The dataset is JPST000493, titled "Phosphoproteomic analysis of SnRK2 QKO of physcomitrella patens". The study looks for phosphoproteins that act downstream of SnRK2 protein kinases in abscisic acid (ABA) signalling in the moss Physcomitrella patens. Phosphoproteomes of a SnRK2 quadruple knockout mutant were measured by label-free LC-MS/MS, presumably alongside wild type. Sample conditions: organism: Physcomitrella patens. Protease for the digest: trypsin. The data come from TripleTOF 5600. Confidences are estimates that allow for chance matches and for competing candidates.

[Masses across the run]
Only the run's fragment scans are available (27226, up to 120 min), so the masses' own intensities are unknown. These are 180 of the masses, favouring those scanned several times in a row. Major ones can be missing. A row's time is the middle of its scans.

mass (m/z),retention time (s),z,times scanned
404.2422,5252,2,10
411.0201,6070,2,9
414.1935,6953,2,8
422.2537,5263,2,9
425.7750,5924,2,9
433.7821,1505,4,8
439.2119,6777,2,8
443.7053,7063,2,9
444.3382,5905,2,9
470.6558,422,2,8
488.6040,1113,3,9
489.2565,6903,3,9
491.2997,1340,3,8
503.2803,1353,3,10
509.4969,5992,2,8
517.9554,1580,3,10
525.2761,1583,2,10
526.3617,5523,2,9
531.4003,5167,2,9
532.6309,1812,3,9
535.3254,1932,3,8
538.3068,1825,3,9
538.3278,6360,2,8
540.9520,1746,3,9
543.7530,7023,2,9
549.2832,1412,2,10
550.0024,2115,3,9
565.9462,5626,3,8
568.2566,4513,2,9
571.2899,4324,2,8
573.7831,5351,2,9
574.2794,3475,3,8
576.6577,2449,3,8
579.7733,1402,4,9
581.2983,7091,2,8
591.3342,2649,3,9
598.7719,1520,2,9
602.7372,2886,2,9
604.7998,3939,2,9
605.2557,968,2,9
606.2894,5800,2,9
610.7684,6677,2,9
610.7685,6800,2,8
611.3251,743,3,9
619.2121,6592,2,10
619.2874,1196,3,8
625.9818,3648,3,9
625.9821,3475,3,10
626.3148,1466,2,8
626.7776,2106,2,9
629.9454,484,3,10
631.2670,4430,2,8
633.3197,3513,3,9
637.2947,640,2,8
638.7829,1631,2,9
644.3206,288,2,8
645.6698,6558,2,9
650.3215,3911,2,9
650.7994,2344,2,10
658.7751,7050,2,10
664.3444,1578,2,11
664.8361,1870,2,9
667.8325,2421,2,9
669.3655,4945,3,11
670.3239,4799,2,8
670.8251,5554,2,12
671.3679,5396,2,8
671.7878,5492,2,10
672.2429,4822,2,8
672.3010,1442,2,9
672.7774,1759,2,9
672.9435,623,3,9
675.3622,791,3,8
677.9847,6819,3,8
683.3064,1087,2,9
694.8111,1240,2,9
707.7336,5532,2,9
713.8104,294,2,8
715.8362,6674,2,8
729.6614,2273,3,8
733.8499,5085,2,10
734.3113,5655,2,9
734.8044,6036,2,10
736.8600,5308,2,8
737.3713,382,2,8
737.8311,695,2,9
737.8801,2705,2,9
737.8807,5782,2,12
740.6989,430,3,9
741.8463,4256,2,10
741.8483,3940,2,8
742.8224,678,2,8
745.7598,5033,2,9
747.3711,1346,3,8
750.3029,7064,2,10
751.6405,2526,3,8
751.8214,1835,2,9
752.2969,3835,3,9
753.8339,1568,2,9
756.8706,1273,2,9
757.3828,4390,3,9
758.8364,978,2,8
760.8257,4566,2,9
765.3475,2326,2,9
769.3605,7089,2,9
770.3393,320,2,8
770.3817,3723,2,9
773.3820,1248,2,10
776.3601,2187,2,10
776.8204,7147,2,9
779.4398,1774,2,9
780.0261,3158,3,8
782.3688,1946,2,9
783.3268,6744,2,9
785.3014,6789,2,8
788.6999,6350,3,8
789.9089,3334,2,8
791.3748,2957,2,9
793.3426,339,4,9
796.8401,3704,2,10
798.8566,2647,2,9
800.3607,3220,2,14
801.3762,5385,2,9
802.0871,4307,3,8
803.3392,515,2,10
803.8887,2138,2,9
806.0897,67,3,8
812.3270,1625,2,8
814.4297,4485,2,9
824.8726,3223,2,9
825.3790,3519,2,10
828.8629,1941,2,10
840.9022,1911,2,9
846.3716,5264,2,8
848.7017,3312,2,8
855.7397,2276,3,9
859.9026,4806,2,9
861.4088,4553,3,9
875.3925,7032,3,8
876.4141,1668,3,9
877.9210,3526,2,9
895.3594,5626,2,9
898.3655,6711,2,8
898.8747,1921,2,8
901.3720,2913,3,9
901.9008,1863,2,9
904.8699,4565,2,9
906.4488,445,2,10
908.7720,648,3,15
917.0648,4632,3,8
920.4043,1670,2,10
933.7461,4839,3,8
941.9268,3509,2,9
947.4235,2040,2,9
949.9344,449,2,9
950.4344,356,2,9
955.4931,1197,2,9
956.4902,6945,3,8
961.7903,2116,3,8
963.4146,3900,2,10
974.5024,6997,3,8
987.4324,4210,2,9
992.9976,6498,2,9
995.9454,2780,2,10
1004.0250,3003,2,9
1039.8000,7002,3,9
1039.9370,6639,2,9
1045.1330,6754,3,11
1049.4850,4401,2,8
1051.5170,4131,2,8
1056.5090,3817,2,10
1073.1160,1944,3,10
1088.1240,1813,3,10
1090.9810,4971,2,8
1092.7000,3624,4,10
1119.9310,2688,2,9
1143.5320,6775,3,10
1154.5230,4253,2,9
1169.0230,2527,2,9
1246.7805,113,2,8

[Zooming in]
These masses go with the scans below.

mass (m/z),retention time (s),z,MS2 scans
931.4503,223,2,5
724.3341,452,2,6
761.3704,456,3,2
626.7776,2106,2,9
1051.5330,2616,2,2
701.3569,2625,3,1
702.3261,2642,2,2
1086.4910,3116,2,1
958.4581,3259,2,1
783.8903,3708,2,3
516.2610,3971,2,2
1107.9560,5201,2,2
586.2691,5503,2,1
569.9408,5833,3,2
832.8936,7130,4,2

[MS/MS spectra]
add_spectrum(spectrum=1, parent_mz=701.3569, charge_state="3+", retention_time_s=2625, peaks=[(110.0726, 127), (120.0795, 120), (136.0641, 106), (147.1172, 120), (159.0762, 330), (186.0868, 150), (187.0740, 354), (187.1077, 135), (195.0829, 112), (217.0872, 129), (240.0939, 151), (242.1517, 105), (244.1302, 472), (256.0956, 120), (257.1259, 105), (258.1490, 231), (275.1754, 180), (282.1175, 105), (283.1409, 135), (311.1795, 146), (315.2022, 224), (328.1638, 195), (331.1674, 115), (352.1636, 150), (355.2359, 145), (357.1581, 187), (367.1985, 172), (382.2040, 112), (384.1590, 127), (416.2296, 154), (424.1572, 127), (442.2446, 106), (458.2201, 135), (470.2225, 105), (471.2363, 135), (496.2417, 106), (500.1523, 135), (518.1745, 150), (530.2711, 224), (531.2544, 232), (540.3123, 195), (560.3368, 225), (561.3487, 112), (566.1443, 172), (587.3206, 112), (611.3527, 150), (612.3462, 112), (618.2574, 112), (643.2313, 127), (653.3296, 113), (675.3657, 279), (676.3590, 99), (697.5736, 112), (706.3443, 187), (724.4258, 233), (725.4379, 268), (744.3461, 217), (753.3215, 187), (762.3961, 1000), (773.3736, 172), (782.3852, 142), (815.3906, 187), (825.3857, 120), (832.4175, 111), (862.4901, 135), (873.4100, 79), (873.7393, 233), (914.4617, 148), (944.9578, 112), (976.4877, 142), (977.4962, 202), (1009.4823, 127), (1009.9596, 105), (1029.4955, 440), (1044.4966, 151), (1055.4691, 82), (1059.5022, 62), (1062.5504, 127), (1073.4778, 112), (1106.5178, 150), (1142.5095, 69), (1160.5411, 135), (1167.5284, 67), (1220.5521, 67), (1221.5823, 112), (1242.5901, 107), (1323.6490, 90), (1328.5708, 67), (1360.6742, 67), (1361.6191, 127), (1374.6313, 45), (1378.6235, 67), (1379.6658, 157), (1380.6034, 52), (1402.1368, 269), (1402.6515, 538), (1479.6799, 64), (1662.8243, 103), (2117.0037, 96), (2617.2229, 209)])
Peak assignments: 186.09 = b2, 240.09 = b3-NH3, 257.13 = b3, 258.15 = y2-NH3, 275.18 = y2, 328.16 = b4, 355.24 = AAIV internal, 540.31 = b6, 560.34 = y5, 611.35 = b7, 675.37 = y6, 724.43 = b8, 762.40 = y7, 773.37 = y15-NH3++, 914.46 = y18-H2O++, 976.49 = y9, 1220.55 = y11, 1323.65 = b14-NH3, 1361.62 = y13-NH3, 1378.62 = y13
Best candidate: GQAAIVAIGTDEDVSDATIQK
Confidence: 0.99

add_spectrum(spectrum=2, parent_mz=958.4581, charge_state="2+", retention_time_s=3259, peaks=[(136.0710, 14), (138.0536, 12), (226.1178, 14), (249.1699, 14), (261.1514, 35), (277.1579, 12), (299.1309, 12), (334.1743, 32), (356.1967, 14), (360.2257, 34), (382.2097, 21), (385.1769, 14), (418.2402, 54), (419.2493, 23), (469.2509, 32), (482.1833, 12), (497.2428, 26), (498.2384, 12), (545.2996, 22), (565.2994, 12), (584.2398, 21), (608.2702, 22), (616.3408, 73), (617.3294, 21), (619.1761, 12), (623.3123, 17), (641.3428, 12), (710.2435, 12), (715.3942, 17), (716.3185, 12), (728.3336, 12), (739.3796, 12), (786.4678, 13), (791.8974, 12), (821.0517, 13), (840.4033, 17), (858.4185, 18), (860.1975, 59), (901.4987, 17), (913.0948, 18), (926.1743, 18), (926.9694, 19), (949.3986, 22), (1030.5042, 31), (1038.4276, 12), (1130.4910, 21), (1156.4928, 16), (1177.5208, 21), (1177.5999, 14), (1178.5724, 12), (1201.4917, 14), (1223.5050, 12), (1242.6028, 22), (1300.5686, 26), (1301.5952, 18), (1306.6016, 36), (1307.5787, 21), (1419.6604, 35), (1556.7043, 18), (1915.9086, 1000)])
Peak assignments: 261.15 = y2, 334.17 = b3, 360.23 = y3, 497.24 = b4, 545.30 = y5, 616.34 = y6, 739.38 = b6, 1030.50 = y10, 1130.49 = b9, 1201.49 = b10, 1300.57 = b11, 1306.60 = y12, 1419.66 = y13, 1556.70 = b14, 1915.91 = parent
Best candidate: IGYYIEM[+15.9949]EDAVANAVNK
Confidence: 0.99

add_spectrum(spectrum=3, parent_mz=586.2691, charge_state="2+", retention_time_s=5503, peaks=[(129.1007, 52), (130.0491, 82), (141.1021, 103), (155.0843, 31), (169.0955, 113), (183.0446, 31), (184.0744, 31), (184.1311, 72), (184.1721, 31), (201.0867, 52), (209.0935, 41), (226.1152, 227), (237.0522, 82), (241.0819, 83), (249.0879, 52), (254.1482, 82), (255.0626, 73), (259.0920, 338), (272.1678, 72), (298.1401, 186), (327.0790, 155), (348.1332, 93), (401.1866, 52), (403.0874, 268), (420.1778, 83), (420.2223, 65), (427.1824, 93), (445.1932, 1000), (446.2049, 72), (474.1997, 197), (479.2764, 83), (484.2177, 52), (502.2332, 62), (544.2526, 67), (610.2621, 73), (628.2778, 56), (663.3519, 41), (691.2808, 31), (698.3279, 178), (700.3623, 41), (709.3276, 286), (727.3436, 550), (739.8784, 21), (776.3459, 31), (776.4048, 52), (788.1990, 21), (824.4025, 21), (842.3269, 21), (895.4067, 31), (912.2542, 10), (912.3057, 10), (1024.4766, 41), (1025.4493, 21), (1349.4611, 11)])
Peak assignments: 130.05 = y1-H2O, 141.10 = PA-CO internal, 169.10 = PA internal, 201.09 = AE internal, 249.09 = b2, 254.15 = PGV internal, 259.09 = y2-H2O, 298.14 = PAE internal, 348.13 = y3, 427.18 = y4-H2O, 445.19 = y4, 446.20 = a4, 474.20 = b4, 544.25 = y5, 610.26 = b6-H2O, 628.28 = b6, 698.33 = y7, 709.33 = b7-H2O, 727.34 = b7, 824.40 = b8, 1024.48 = b10
Best candidate: M[+15.9949]TPQPGVPAEE
Confidence: 0.99

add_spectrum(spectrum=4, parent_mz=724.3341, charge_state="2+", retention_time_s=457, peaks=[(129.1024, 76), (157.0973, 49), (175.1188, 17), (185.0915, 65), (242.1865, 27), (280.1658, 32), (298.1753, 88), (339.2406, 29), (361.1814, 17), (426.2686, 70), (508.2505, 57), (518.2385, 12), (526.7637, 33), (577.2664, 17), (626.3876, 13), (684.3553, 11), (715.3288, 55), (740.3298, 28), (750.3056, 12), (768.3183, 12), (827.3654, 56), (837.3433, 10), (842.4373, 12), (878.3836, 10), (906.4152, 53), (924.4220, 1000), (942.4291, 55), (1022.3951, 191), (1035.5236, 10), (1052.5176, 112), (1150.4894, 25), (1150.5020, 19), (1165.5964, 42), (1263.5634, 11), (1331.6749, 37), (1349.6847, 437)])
Peak assignments: 157.10 = a2, 175.12 = y1, 185.09 = b2, 242.19 = IK internal, 280.17 = b3-H2O, 298.18 = b3, 339.24 = PIK internal, 361.18 = y3, 426.27 = b4, 508.25 = y4, 526.76 = y9-H3PO4++, 577.27 = y5-H3PO4, 715.33 = parent-H2O++, 740.33 = y6-H3PO4, 827.37 = y7-H3PO4, 842.44 = b8-H3PO4, 924.42 = y8-H3PO4, 1022.40 = y8, 1052.52 = y9-H3PO4, 1150.49 = y9, 1165.60 = y10-H3PO4, 1263.56 = y10
Best candidate: SPIKPSYS[+79.9663]FGER
Confidence: 0.95
Competing matches: SPIKPS[+79.9663]YSFGER, 0.05
Same sequence; the site is what is uncertain.

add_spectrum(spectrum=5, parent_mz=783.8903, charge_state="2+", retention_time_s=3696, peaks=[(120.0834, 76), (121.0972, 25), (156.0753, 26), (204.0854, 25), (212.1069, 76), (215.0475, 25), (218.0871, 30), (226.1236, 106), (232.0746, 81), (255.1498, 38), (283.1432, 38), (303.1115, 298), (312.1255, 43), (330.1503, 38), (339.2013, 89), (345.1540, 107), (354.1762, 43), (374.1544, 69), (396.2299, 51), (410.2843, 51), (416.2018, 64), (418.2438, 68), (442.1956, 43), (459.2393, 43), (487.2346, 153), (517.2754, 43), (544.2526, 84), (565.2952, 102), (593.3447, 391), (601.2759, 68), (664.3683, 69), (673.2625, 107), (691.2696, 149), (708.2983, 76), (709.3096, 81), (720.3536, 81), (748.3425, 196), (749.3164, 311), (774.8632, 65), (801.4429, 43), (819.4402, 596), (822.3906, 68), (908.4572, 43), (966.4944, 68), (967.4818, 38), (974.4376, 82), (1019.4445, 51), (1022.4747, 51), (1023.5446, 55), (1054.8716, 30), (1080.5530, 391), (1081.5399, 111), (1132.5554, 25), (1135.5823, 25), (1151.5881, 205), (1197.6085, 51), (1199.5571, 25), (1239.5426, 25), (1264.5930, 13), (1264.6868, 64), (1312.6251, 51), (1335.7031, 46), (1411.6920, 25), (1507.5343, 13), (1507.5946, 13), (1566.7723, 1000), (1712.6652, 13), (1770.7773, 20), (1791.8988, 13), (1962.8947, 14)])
Peak assignments: 120.08 = immonium F, 156.08 = y1, 232.07 = b2, 255.15 = y2, 303.11 = b3, 339.20 = PQI internal, 416.20 = b4, 459.24 = a5, 487.23 = b5, 544.25 = b6, 565.30 = PEPQI internal, 593.34 = y5, 601.28 = b7, 664.37 = PEPQIV internal, 720.35 = a8, 748.34 = b8, 819.44 = y7, 966.49 = y8, 974.44 = b10, 1023.54 = y9, 1080.55 = y10, 1151.59 = y11, 1199.56 = b12, 1264.69 = y12, 1312.63 = b13, 1335.70 = y13, 1411.69 = b14, 1566.77 = parent
Best candidate: AC[+57.0215]ALAGGFPEPQIVH
Confidence: 0.99

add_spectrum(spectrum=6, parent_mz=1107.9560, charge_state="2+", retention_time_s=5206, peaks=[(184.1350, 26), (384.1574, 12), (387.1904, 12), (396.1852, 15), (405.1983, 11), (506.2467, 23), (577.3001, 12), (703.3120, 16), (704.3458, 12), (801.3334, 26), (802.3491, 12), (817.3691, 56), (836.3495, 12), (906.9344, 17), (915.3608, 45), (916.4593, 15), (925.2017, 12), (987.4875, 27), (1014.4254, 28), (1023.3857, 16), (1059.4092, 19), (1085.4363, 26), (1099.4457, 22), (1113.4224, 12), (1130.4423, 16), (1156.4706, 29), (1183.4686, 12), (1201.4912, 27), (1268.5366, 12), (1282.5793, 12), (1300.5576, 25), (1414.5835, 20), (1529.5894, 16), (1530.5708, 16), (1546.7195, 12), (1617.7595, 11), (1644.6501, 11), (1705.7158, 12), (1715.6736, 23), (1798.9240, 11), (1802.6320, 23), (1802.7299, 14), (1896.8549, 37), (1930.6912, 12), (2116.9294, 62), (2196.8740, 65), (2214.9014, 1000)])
Peak assignments: 387.19 = y3-H2O, 396.19 = b5-NH3, 405.20 = y3, 506.25 = y4, 703.31 = y7-H3PO4, 801.33 = b9, 817.37 = y8-H3PO4, 915.36 = y8, 987.49 = y10-H3PO4, 1014.43 = y9, 1059.41 = b11, 1085.44 = y10, 1099.45 = parent-NH3++, 1113.42 = b12-NH3, 1130.44 = b12, 1156.47 = y11, 1183.47 = b13-H2O, 1201.49 = b13, 1282.58 = b14-H2O, 1300.56 = b14, 1414.58 = b15, 1529.59 = y14, 1644.65 = y15, 1715.67 = y16, 1802.73 = y17, 2214.90 = parent
Best candidate: VANGASADDEEAAVNGS[+79.9663]ATEEK
Confidence: 0.95

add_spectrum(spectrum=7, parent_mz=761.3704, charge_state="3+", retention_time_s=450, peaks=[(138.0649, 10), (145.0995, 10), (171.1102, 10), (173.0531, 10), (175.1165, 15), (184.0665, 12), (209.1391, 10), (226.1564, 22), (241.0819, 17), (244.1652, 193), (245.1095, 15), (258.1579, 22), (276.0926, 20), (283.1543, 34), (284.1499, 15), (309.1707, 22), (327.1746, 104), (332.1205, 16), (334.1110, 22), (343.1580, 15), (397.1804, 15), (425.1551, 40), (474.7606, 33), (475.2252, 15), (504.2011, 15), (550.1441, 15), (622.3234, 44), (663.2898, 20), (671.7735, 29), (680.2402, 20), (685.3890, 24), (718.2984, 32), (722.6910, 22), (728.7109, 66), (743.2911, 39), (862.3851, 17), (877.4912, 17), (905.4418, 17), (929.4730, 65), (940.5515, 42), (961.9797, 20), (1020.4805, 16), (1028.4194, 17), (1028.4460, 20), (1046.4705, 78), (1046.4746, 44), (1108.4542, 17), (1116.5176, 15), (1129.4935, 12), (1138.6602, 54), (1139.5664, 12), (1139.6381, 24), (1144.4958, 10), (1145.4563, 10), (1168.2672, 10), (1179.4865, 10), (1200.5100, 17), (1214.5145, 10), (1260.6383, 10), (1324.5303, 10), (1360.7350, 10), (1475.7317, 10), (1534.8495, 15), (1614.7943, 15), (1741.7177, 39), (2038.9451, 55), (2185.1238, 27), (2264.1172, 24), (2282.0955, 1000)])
Peak assignments: 226.16 = y2-H2O, 244.17 = y2, 258.16 = b2, 327.17 = b3-H3PO4, 425.16 = b3, 504.20 = b4-H2O, 671.77 = b11++, 728.71 = parent-H3PO4+++, 862.39 = b7, 929.47 = y18++, 940.55 = y10, 1046.47 = b9-H3PO4, 1138.66 = y12, 1324.53 = b11-H2O, 1741.72 = b16, 2038.95 = b19, 2282.10 = parent
Best candidate: RTS[+79.9663]PPRSTT[+79.9663]PTPTGSGLAIPK
Confidence: 0.60
Competing matches: RTS[+79.9663]PPRST[+79.9663]TPTPTGSGLAIPK, 0.10; RTS[+79.9663]PPRS[+79.9663]TTPTPTGSGLAIPK, 0.10
Same sequence; the site is what is uncertain.

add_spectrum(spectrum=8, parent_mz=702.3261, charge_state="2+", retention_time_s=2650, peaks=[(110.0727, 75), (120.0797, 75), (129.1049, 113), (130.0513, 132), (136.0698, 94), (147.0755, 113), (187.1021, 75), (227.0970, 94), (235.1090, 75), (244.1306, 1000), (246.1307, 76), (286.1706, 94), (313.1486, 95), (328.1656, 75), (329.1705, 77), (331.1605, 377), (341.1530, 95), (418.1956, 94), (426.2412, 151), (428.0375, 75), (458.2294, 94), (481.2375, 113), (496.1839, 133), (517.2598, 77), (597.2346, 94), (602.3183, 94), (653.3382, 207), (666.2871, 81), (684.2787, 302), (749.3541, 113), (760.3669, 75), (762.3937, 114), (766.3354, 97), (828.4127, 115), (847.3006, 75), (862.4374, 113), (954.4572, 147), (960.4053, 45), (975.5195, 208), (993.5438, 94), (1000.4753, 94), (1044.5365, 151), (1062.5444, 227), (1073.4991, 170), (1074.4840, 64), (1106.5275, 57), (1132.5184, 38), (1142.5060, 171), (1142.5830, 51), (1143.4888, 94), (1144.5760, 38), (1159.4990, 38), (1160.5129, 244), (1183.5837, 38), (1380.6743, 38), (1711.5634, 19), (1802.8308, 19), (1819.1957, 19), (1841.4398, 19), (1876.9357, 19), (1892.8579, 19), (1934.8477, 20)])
Peak assignments: 130.05 = y1-NH3, 147.08 = y1, 244.13 = y2, 313.15 = y3-H2O, 331.16 = y3, 418.20 = b4, 426.24 = y4-H2O, 517.26 = b5, 653.34 = parent-H3PO4++, 749.35 = b7-H3PO4, 862.44 = b8-H3PO4, 960.41 = b8, 975.52 = b9-H3PO4, 1062.54 = b10-H3PO4, 1073.50 = b9, 1132.52 = a10, 1142.51 = b10-H2O, 1143.49 = b10-NH3, 1160.51 = b10
Best candidate: SKSDVS[+79.9663]YLLSPQ
Confidence: 0.98

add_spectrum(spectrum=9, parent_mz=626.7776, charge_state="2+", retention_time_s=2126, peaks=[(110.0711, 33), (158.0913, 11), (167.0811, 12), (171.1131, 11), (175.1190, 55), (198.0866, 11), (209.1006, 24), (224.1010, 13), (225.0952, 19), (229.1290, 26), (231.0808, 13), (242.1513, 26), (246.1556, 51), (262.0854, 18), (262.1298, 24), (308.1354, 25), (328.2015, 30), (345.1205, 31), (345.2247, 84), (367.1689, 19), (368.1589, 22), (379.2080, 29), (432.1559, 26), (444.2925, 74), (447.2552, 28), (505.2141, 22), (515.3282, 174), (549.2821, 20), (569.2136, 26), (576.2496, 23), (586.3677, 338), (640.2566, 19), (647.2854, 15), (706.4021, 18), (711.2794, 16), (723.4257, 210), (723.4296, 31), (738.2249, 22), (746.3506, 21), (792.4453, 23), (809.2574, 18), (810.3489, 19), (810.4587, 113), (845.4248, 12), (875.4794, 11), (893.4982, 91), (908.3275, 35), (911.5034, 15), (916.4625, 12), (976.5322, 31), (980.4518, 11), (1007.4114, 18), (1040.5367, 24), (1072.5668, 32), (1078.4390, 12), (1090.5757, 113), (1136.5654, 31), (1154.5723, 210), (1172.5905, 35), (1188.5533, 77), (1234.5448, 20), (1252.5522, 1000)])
Peak assignments: 110.07 = immonium H, 158.09 = y1-NH3, 171.11 = AV internal, 175.12 = y1, 198.09 = b3-CH4SO, 229.13 = y2-NH3, 242.15 = AAV internal, 246.16 = y2, 262.09 = b3, 328.20 = y3-NH3, 345.12 = b4-H3PO4, 345.22 = y3, 379.21 = HAAV internal, 432.16 = b5-H3PO4, 444.29 = y4, 447.26 = y9-H3PO4++, 515.33 = y5, 549.28 = y11-H3PO4++, 569.21 = b6-H3PO4, 586.37 = y6, 640.26 = b7-H3PO4, 706.40 = y7-NH3, 723.43 = y7, 738.22 = b7, 792.45 = y8-H2O, 809.26 = b8, 810.35 = b9-H3PO4, 810.46 = y8, 893.50 = y9-H3PO4, 908.33 = b9, 1040.54 = y10-H3PO4, 1078.44 = b11, 1252.55 = parent
Best candidate: GGM[+15.9949]T[+79.9663]SHAAVVAR
Confidence: 0.90
Competing matches: GGM[+15.9949]TS[+79.9663]HAAVVAR, 0.05
Same sequence; the site is what is uncertain.

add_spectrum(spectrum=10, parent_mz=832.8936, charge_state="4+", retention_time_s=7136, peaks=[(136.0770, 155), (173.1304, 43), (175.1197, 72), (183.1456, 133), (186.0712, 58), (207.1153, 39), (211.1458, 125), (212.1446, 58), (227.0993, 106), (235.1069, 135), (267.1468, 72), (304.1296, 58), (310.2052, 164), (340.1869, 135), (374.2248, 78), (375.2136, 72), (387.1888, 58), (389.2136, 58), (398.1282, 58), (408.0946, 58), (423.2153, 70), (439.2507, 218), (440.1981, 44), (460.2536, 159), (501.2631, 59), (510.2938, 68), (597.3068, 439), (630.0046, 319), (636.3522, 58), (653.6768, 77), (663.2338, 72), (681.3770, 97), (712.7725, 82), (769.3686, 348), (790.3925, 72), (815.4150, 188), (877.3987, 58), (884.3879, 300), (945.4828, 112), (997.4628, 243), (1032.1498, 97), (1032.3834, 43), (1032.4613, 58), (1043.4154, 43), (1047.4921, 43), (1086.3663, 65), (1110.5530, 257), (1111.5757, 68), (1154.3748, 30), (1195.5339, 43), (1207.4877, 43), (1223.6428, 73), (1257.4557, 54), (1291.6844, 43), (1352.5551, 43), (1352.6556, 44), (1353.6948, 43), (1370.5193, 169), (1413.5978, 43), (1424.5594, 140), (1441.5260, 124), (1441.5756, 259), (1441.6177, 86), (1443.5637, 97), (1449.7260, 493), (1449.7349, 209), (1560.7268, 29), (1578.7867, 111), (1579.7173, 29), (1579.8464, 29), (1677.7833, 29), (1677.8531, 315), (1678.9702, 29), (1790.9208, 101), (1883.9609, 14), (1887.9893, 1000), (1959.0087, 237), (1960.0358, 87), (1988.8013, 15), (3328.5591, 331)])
Peak assignments: 136.08 = immonium Y, 175.12 = y1, 207.12 = a2, 211.15 = PI internal, 235.11 = b2, 304.13 = b3-H2O, 340.19 = PEI internal, 460.25 = y4, 597.31 = y5, 630.00 = y17+++, 653.68 = y18+++, 769.37 = y7, 884.39 = y8, 997.46 = y9, 1032.15 = y26+++, 1086.37 = b7, 1110.55 = y10, 1223.64 = y11, 1257.46 = b9, 1352.66 = y12, 1370.52 = b10, 1424.56 = b11-NH3, 1441.58 = b11, 1449.73 = y13, 1578.79 = y14, 1677.85 = y15, 1790.92 = y16, 1887.99 = y17, 1959.01 = y18, 3328.56 = parent
Best candidate: YASIC[+305.0682]QDNGLAPIVEPEILLDGDHGIDR
Confidence: 0.80

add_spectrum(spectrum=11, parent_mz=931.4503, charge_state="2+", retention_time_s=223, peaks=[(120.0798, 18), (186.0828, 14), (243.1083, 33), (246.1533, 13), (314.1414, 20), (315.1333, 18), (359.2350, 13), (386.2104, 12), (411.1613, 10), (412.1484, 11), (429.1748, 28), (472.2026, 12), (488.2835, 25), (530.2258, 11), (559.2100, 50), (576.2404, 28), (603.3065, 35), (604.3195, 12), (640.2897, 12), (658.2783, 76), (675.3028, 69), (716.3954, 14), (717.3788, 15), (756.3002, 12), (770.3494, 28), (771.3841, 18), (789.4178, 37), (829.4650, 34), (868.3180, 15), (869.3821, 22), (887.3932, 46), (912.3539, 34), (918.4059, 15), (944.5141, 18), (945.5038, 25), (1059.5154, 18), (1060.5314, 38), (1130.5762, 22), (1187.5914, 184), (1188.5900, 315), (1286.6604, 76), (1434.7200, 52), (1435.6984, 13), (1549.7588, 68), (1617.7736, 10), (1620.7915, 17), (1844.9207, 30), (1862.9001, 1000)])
Peak assignments: 120.08 = immonium F, 243.11 = b3, 246.15 = y2, 314.14 = b4, 359.24 = y3, 411.16 = b5-H2O, 412.15 = b5-NH3, 429.17 = b5, 488.28 = y4, 559.21 = b6-NH3, 576.24 = b6, 603.31 = y5, 658.28 = b7-NH3, 675.30 = b7, 716.40 = y6, 717.38 = y13++, 829.47 = y7, 918.41 = b10, 944.51 = y8, 1059.52 = y9, 1130.58 = y10, 1187.59 = y11, 1286.66 = y12
Best candidate: NAGADFVGADDLIDEIAR
Confidence: 0.99

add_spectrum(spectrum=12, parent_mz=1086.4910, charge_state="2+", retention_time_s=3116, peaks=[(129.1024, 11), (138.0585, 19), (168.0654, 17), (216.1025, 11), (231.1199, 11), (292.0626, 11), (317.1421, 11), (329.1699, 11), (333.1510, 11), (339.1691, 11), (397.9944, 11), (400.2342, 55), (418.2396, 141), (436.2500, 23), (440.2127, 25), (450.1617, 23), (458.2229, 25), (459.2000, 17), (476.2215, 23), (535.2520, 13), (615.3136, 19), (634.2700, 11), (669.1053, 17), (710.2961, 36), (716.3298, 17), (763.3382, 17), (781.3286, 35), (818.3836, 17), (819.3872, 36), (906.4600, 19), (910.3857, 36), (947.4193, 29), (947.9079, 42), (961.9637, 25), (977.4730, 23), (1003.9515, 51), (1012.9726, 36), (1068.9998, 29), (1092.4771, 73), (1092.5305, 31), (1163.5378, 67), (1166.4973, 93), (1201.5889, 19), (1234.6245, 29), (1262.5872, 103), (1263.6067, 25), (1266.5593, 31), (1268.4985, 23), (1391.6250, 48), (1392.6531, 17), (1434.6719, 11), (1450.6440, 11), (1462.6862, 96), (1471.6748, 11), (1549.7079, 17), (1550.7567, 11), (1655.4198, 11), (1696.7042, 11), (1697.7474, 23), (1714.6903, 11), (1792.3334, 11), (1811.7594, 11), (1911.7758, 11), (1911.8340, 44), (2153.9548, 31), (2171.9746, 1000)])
Peak assignments: 450.16 = SM[+15.9949]NT internal, 458.22 = y4-H2O, 459.20 = y4-NH3, 615.31 = b5, 710.30 = y6, 763.34 = y7-H2O, 781.33 = y7, 819.39 = b7, 910.39 = y8, 947.42 = b18-H2O++, 947.91 = b18-NH3++, 977.47 = b9, 1003.95 = b19-H2O++, 1012.97 = b19++, 1092.48 = b10, 1163.54 = b11, 1262.59 = b12, 1266.56 = y12, 1391.63 = b13, 1462.69 = b14, 1549.71 = b15, 1911.83 = b18, 2171.97 = parent
Best candidate: RLSEEGFSADAVEASM[+15.9949]NTIE
Confidence: 0.99

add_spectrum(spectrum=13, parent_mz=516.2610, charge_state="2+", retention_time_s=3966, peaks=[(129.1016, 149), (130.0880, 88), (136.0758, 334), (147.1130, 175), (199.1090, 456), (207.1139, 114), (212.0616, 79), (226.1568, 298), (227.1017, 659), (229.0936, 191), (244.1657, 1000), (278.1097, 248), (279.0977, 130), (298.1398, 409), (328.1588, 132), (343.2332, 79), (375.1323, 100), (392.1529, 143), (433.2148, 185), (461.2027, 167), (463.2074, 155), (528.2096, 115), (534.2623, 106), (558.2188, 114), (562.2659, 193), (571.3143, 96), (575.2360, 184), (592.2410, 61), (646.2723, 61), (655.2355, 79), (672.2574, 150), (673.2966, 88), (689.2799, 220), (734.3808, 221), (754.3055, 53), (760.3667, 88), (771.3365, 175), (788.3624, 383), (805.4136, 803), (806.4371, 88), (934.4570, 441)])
Peak assignments: 129.10 = y1-H2O, 130.09 = y1-NH3, 147.11 = y1, 199.11 = a2, 226.16 = y2-H2O, 227.10 = b2, 229.09 = GNG internal, 244.17 = y2, 328.16 = VGNG internal, 461.20 = b4, 571.31 = y6, 760.37 = a8, 771.34 = b8-NH3, 788.36 = b8, 805.41 = y8
Best candidate: EPFSVGNGPK
Confidence: 0.50
Competing matches: PEFSVGNGPK, 0.40
These differ by one swap of neighbours.

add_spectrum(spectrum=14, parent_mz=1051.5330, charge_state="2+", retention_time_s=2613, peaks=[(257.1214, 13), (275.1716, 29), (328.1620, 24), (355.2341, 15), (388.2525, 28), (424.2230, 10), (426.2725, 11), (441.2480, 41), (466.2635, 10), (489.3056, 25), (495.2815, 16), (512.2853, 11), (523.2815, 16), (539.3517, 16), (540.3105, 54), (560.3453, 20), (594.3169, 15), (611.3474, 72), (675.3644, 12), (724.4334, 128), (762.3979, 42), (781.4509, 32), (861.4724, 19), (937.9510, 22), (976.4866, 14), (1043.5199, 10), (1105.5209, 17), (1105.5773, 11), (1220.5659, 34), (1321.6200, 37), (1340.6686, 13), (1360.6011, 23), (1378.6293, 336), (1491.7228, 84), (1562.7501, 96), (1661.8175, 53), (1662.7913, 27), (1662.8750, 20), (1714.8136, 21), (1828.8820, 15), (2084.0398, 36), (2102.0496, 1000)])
The same neutral mass as scan 1, in a different charge state and at about the same time. The peaks in common include scan 1's b8, y2, y5, y6, y7, y9, y11 and y13.
Peak assignments: 257.12 = b3, 275.17 = y2, 328.16 = b4, 355.23 = AAIV internal, 388.25 = y3, 424.22 = b5-NH3, 441.25 = b5, 489.31 = y4, 523.28 = b6-NH3, 540.31 = b6, 560.35 = y5, 594.32 = b7-NH3, 611.35 = b7, 675.36 = y6, 724.43 = b8, 762.40 = y7, 781.45 = b9, 861.47 = y8, 976.49 = y9, 1105.52 = y10, 1220.57 = y11, 1321.62 = y12, 1340.67 = b14, 1360.60 = y13-H2O, 1378.63 = y13, 1491.72 = y14, 1562.75 = y15, 1661.82 = y16, 1714.81 = b18, 1828.88 = y18-NH3, 2102.05 = parent
Best candidate: GQAAIVAIGTDEDVSDATIQK
Confidence: 0.99

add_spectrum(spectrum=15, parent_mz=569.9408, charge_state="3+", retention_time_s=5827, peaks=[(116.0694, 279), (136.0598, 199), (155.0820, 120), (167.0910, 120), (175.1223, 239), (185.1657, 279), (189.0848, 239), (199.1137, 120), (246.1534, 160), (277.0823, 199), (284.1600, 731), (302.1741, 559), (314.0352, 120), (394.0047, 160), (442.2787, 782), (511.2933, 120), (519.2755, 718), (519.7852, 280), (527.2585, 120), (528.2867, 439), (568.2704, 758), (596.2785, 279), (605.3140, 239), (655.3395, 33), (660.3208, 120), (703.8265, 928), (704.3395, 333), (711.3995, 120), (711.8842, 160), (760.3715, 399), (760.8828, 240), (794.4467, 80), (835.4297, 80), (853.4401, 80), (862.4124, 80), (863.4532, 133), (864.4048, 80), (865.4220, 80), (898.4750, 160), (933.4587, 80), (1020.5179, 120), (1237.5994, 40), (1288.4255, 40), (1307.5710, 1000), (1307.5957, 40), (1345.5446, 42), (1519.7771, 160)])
Peak assignments: 175.12 = y1, 189.08 = b2, 246.15 = y2, 284.16 = b3-H2O, 302.17 = b3, 442.28 = y4, 511.29 = y5-H3PO4, 519.28 = y10-H3PO4++, 527.26 = PEGSR internal, 568.27 = y10++, 605.31 = y12-H3PO4++, 703.83 = y13++, 760.37 = y14++, 1307.57 = y12
Best candidate: STLVGDPEGSRS[+79.9663]PVAR
Confidence: 0.90
Competing matches: STLVGDPEGS[+79.9663]RSPVAR, 0.05
Same sequence; the site is what is uncertain.

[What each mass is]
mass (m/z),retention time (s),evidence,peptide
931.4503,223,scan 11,NAGADFVGADDLIDEIAR
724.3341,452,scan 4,SPIKPSYS[+79.9663]FGER (site uncertain)
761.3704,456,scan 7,RTS[+79.9663]PPRSTT[+79.9663]PTPTGSGLAIPK (site uncertain)
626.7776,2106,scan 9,GGM[+15.9949]T[+79.9663]SHAAVVAR (site uncertain)
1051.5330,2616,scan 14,GQAAIVAIGTDEDVSDATIQK
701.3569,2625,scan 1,GQAAIVAIGTDEDVSDATIQK
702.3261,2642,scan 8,SKSDVS[+79.9663]YLLSPQ
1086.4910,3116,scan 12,RLSEEGFSADAVEASM[+15.9949]NTIE
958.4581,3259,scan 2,IGYYIEM[+15.9949]EDAVANAVNK
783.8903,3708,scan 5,AC[+57.0215]ALAGGFPEPQIVH
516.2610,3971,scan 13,EPFSVGNGPK (only a guess)
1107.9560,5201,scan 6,VANGASADDEEAAVNGS[+79.9663]ATEEK
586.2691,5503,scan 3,M[+15.9949]TPQPGVPAEE
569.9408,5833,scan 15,STLVGDPEGSRS[+79.9663]PVAR (site uncertain)
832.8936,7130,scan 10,YASIC[+305.0682]QDNGLAPIVEPEILLDGDHGIDR (uncertain)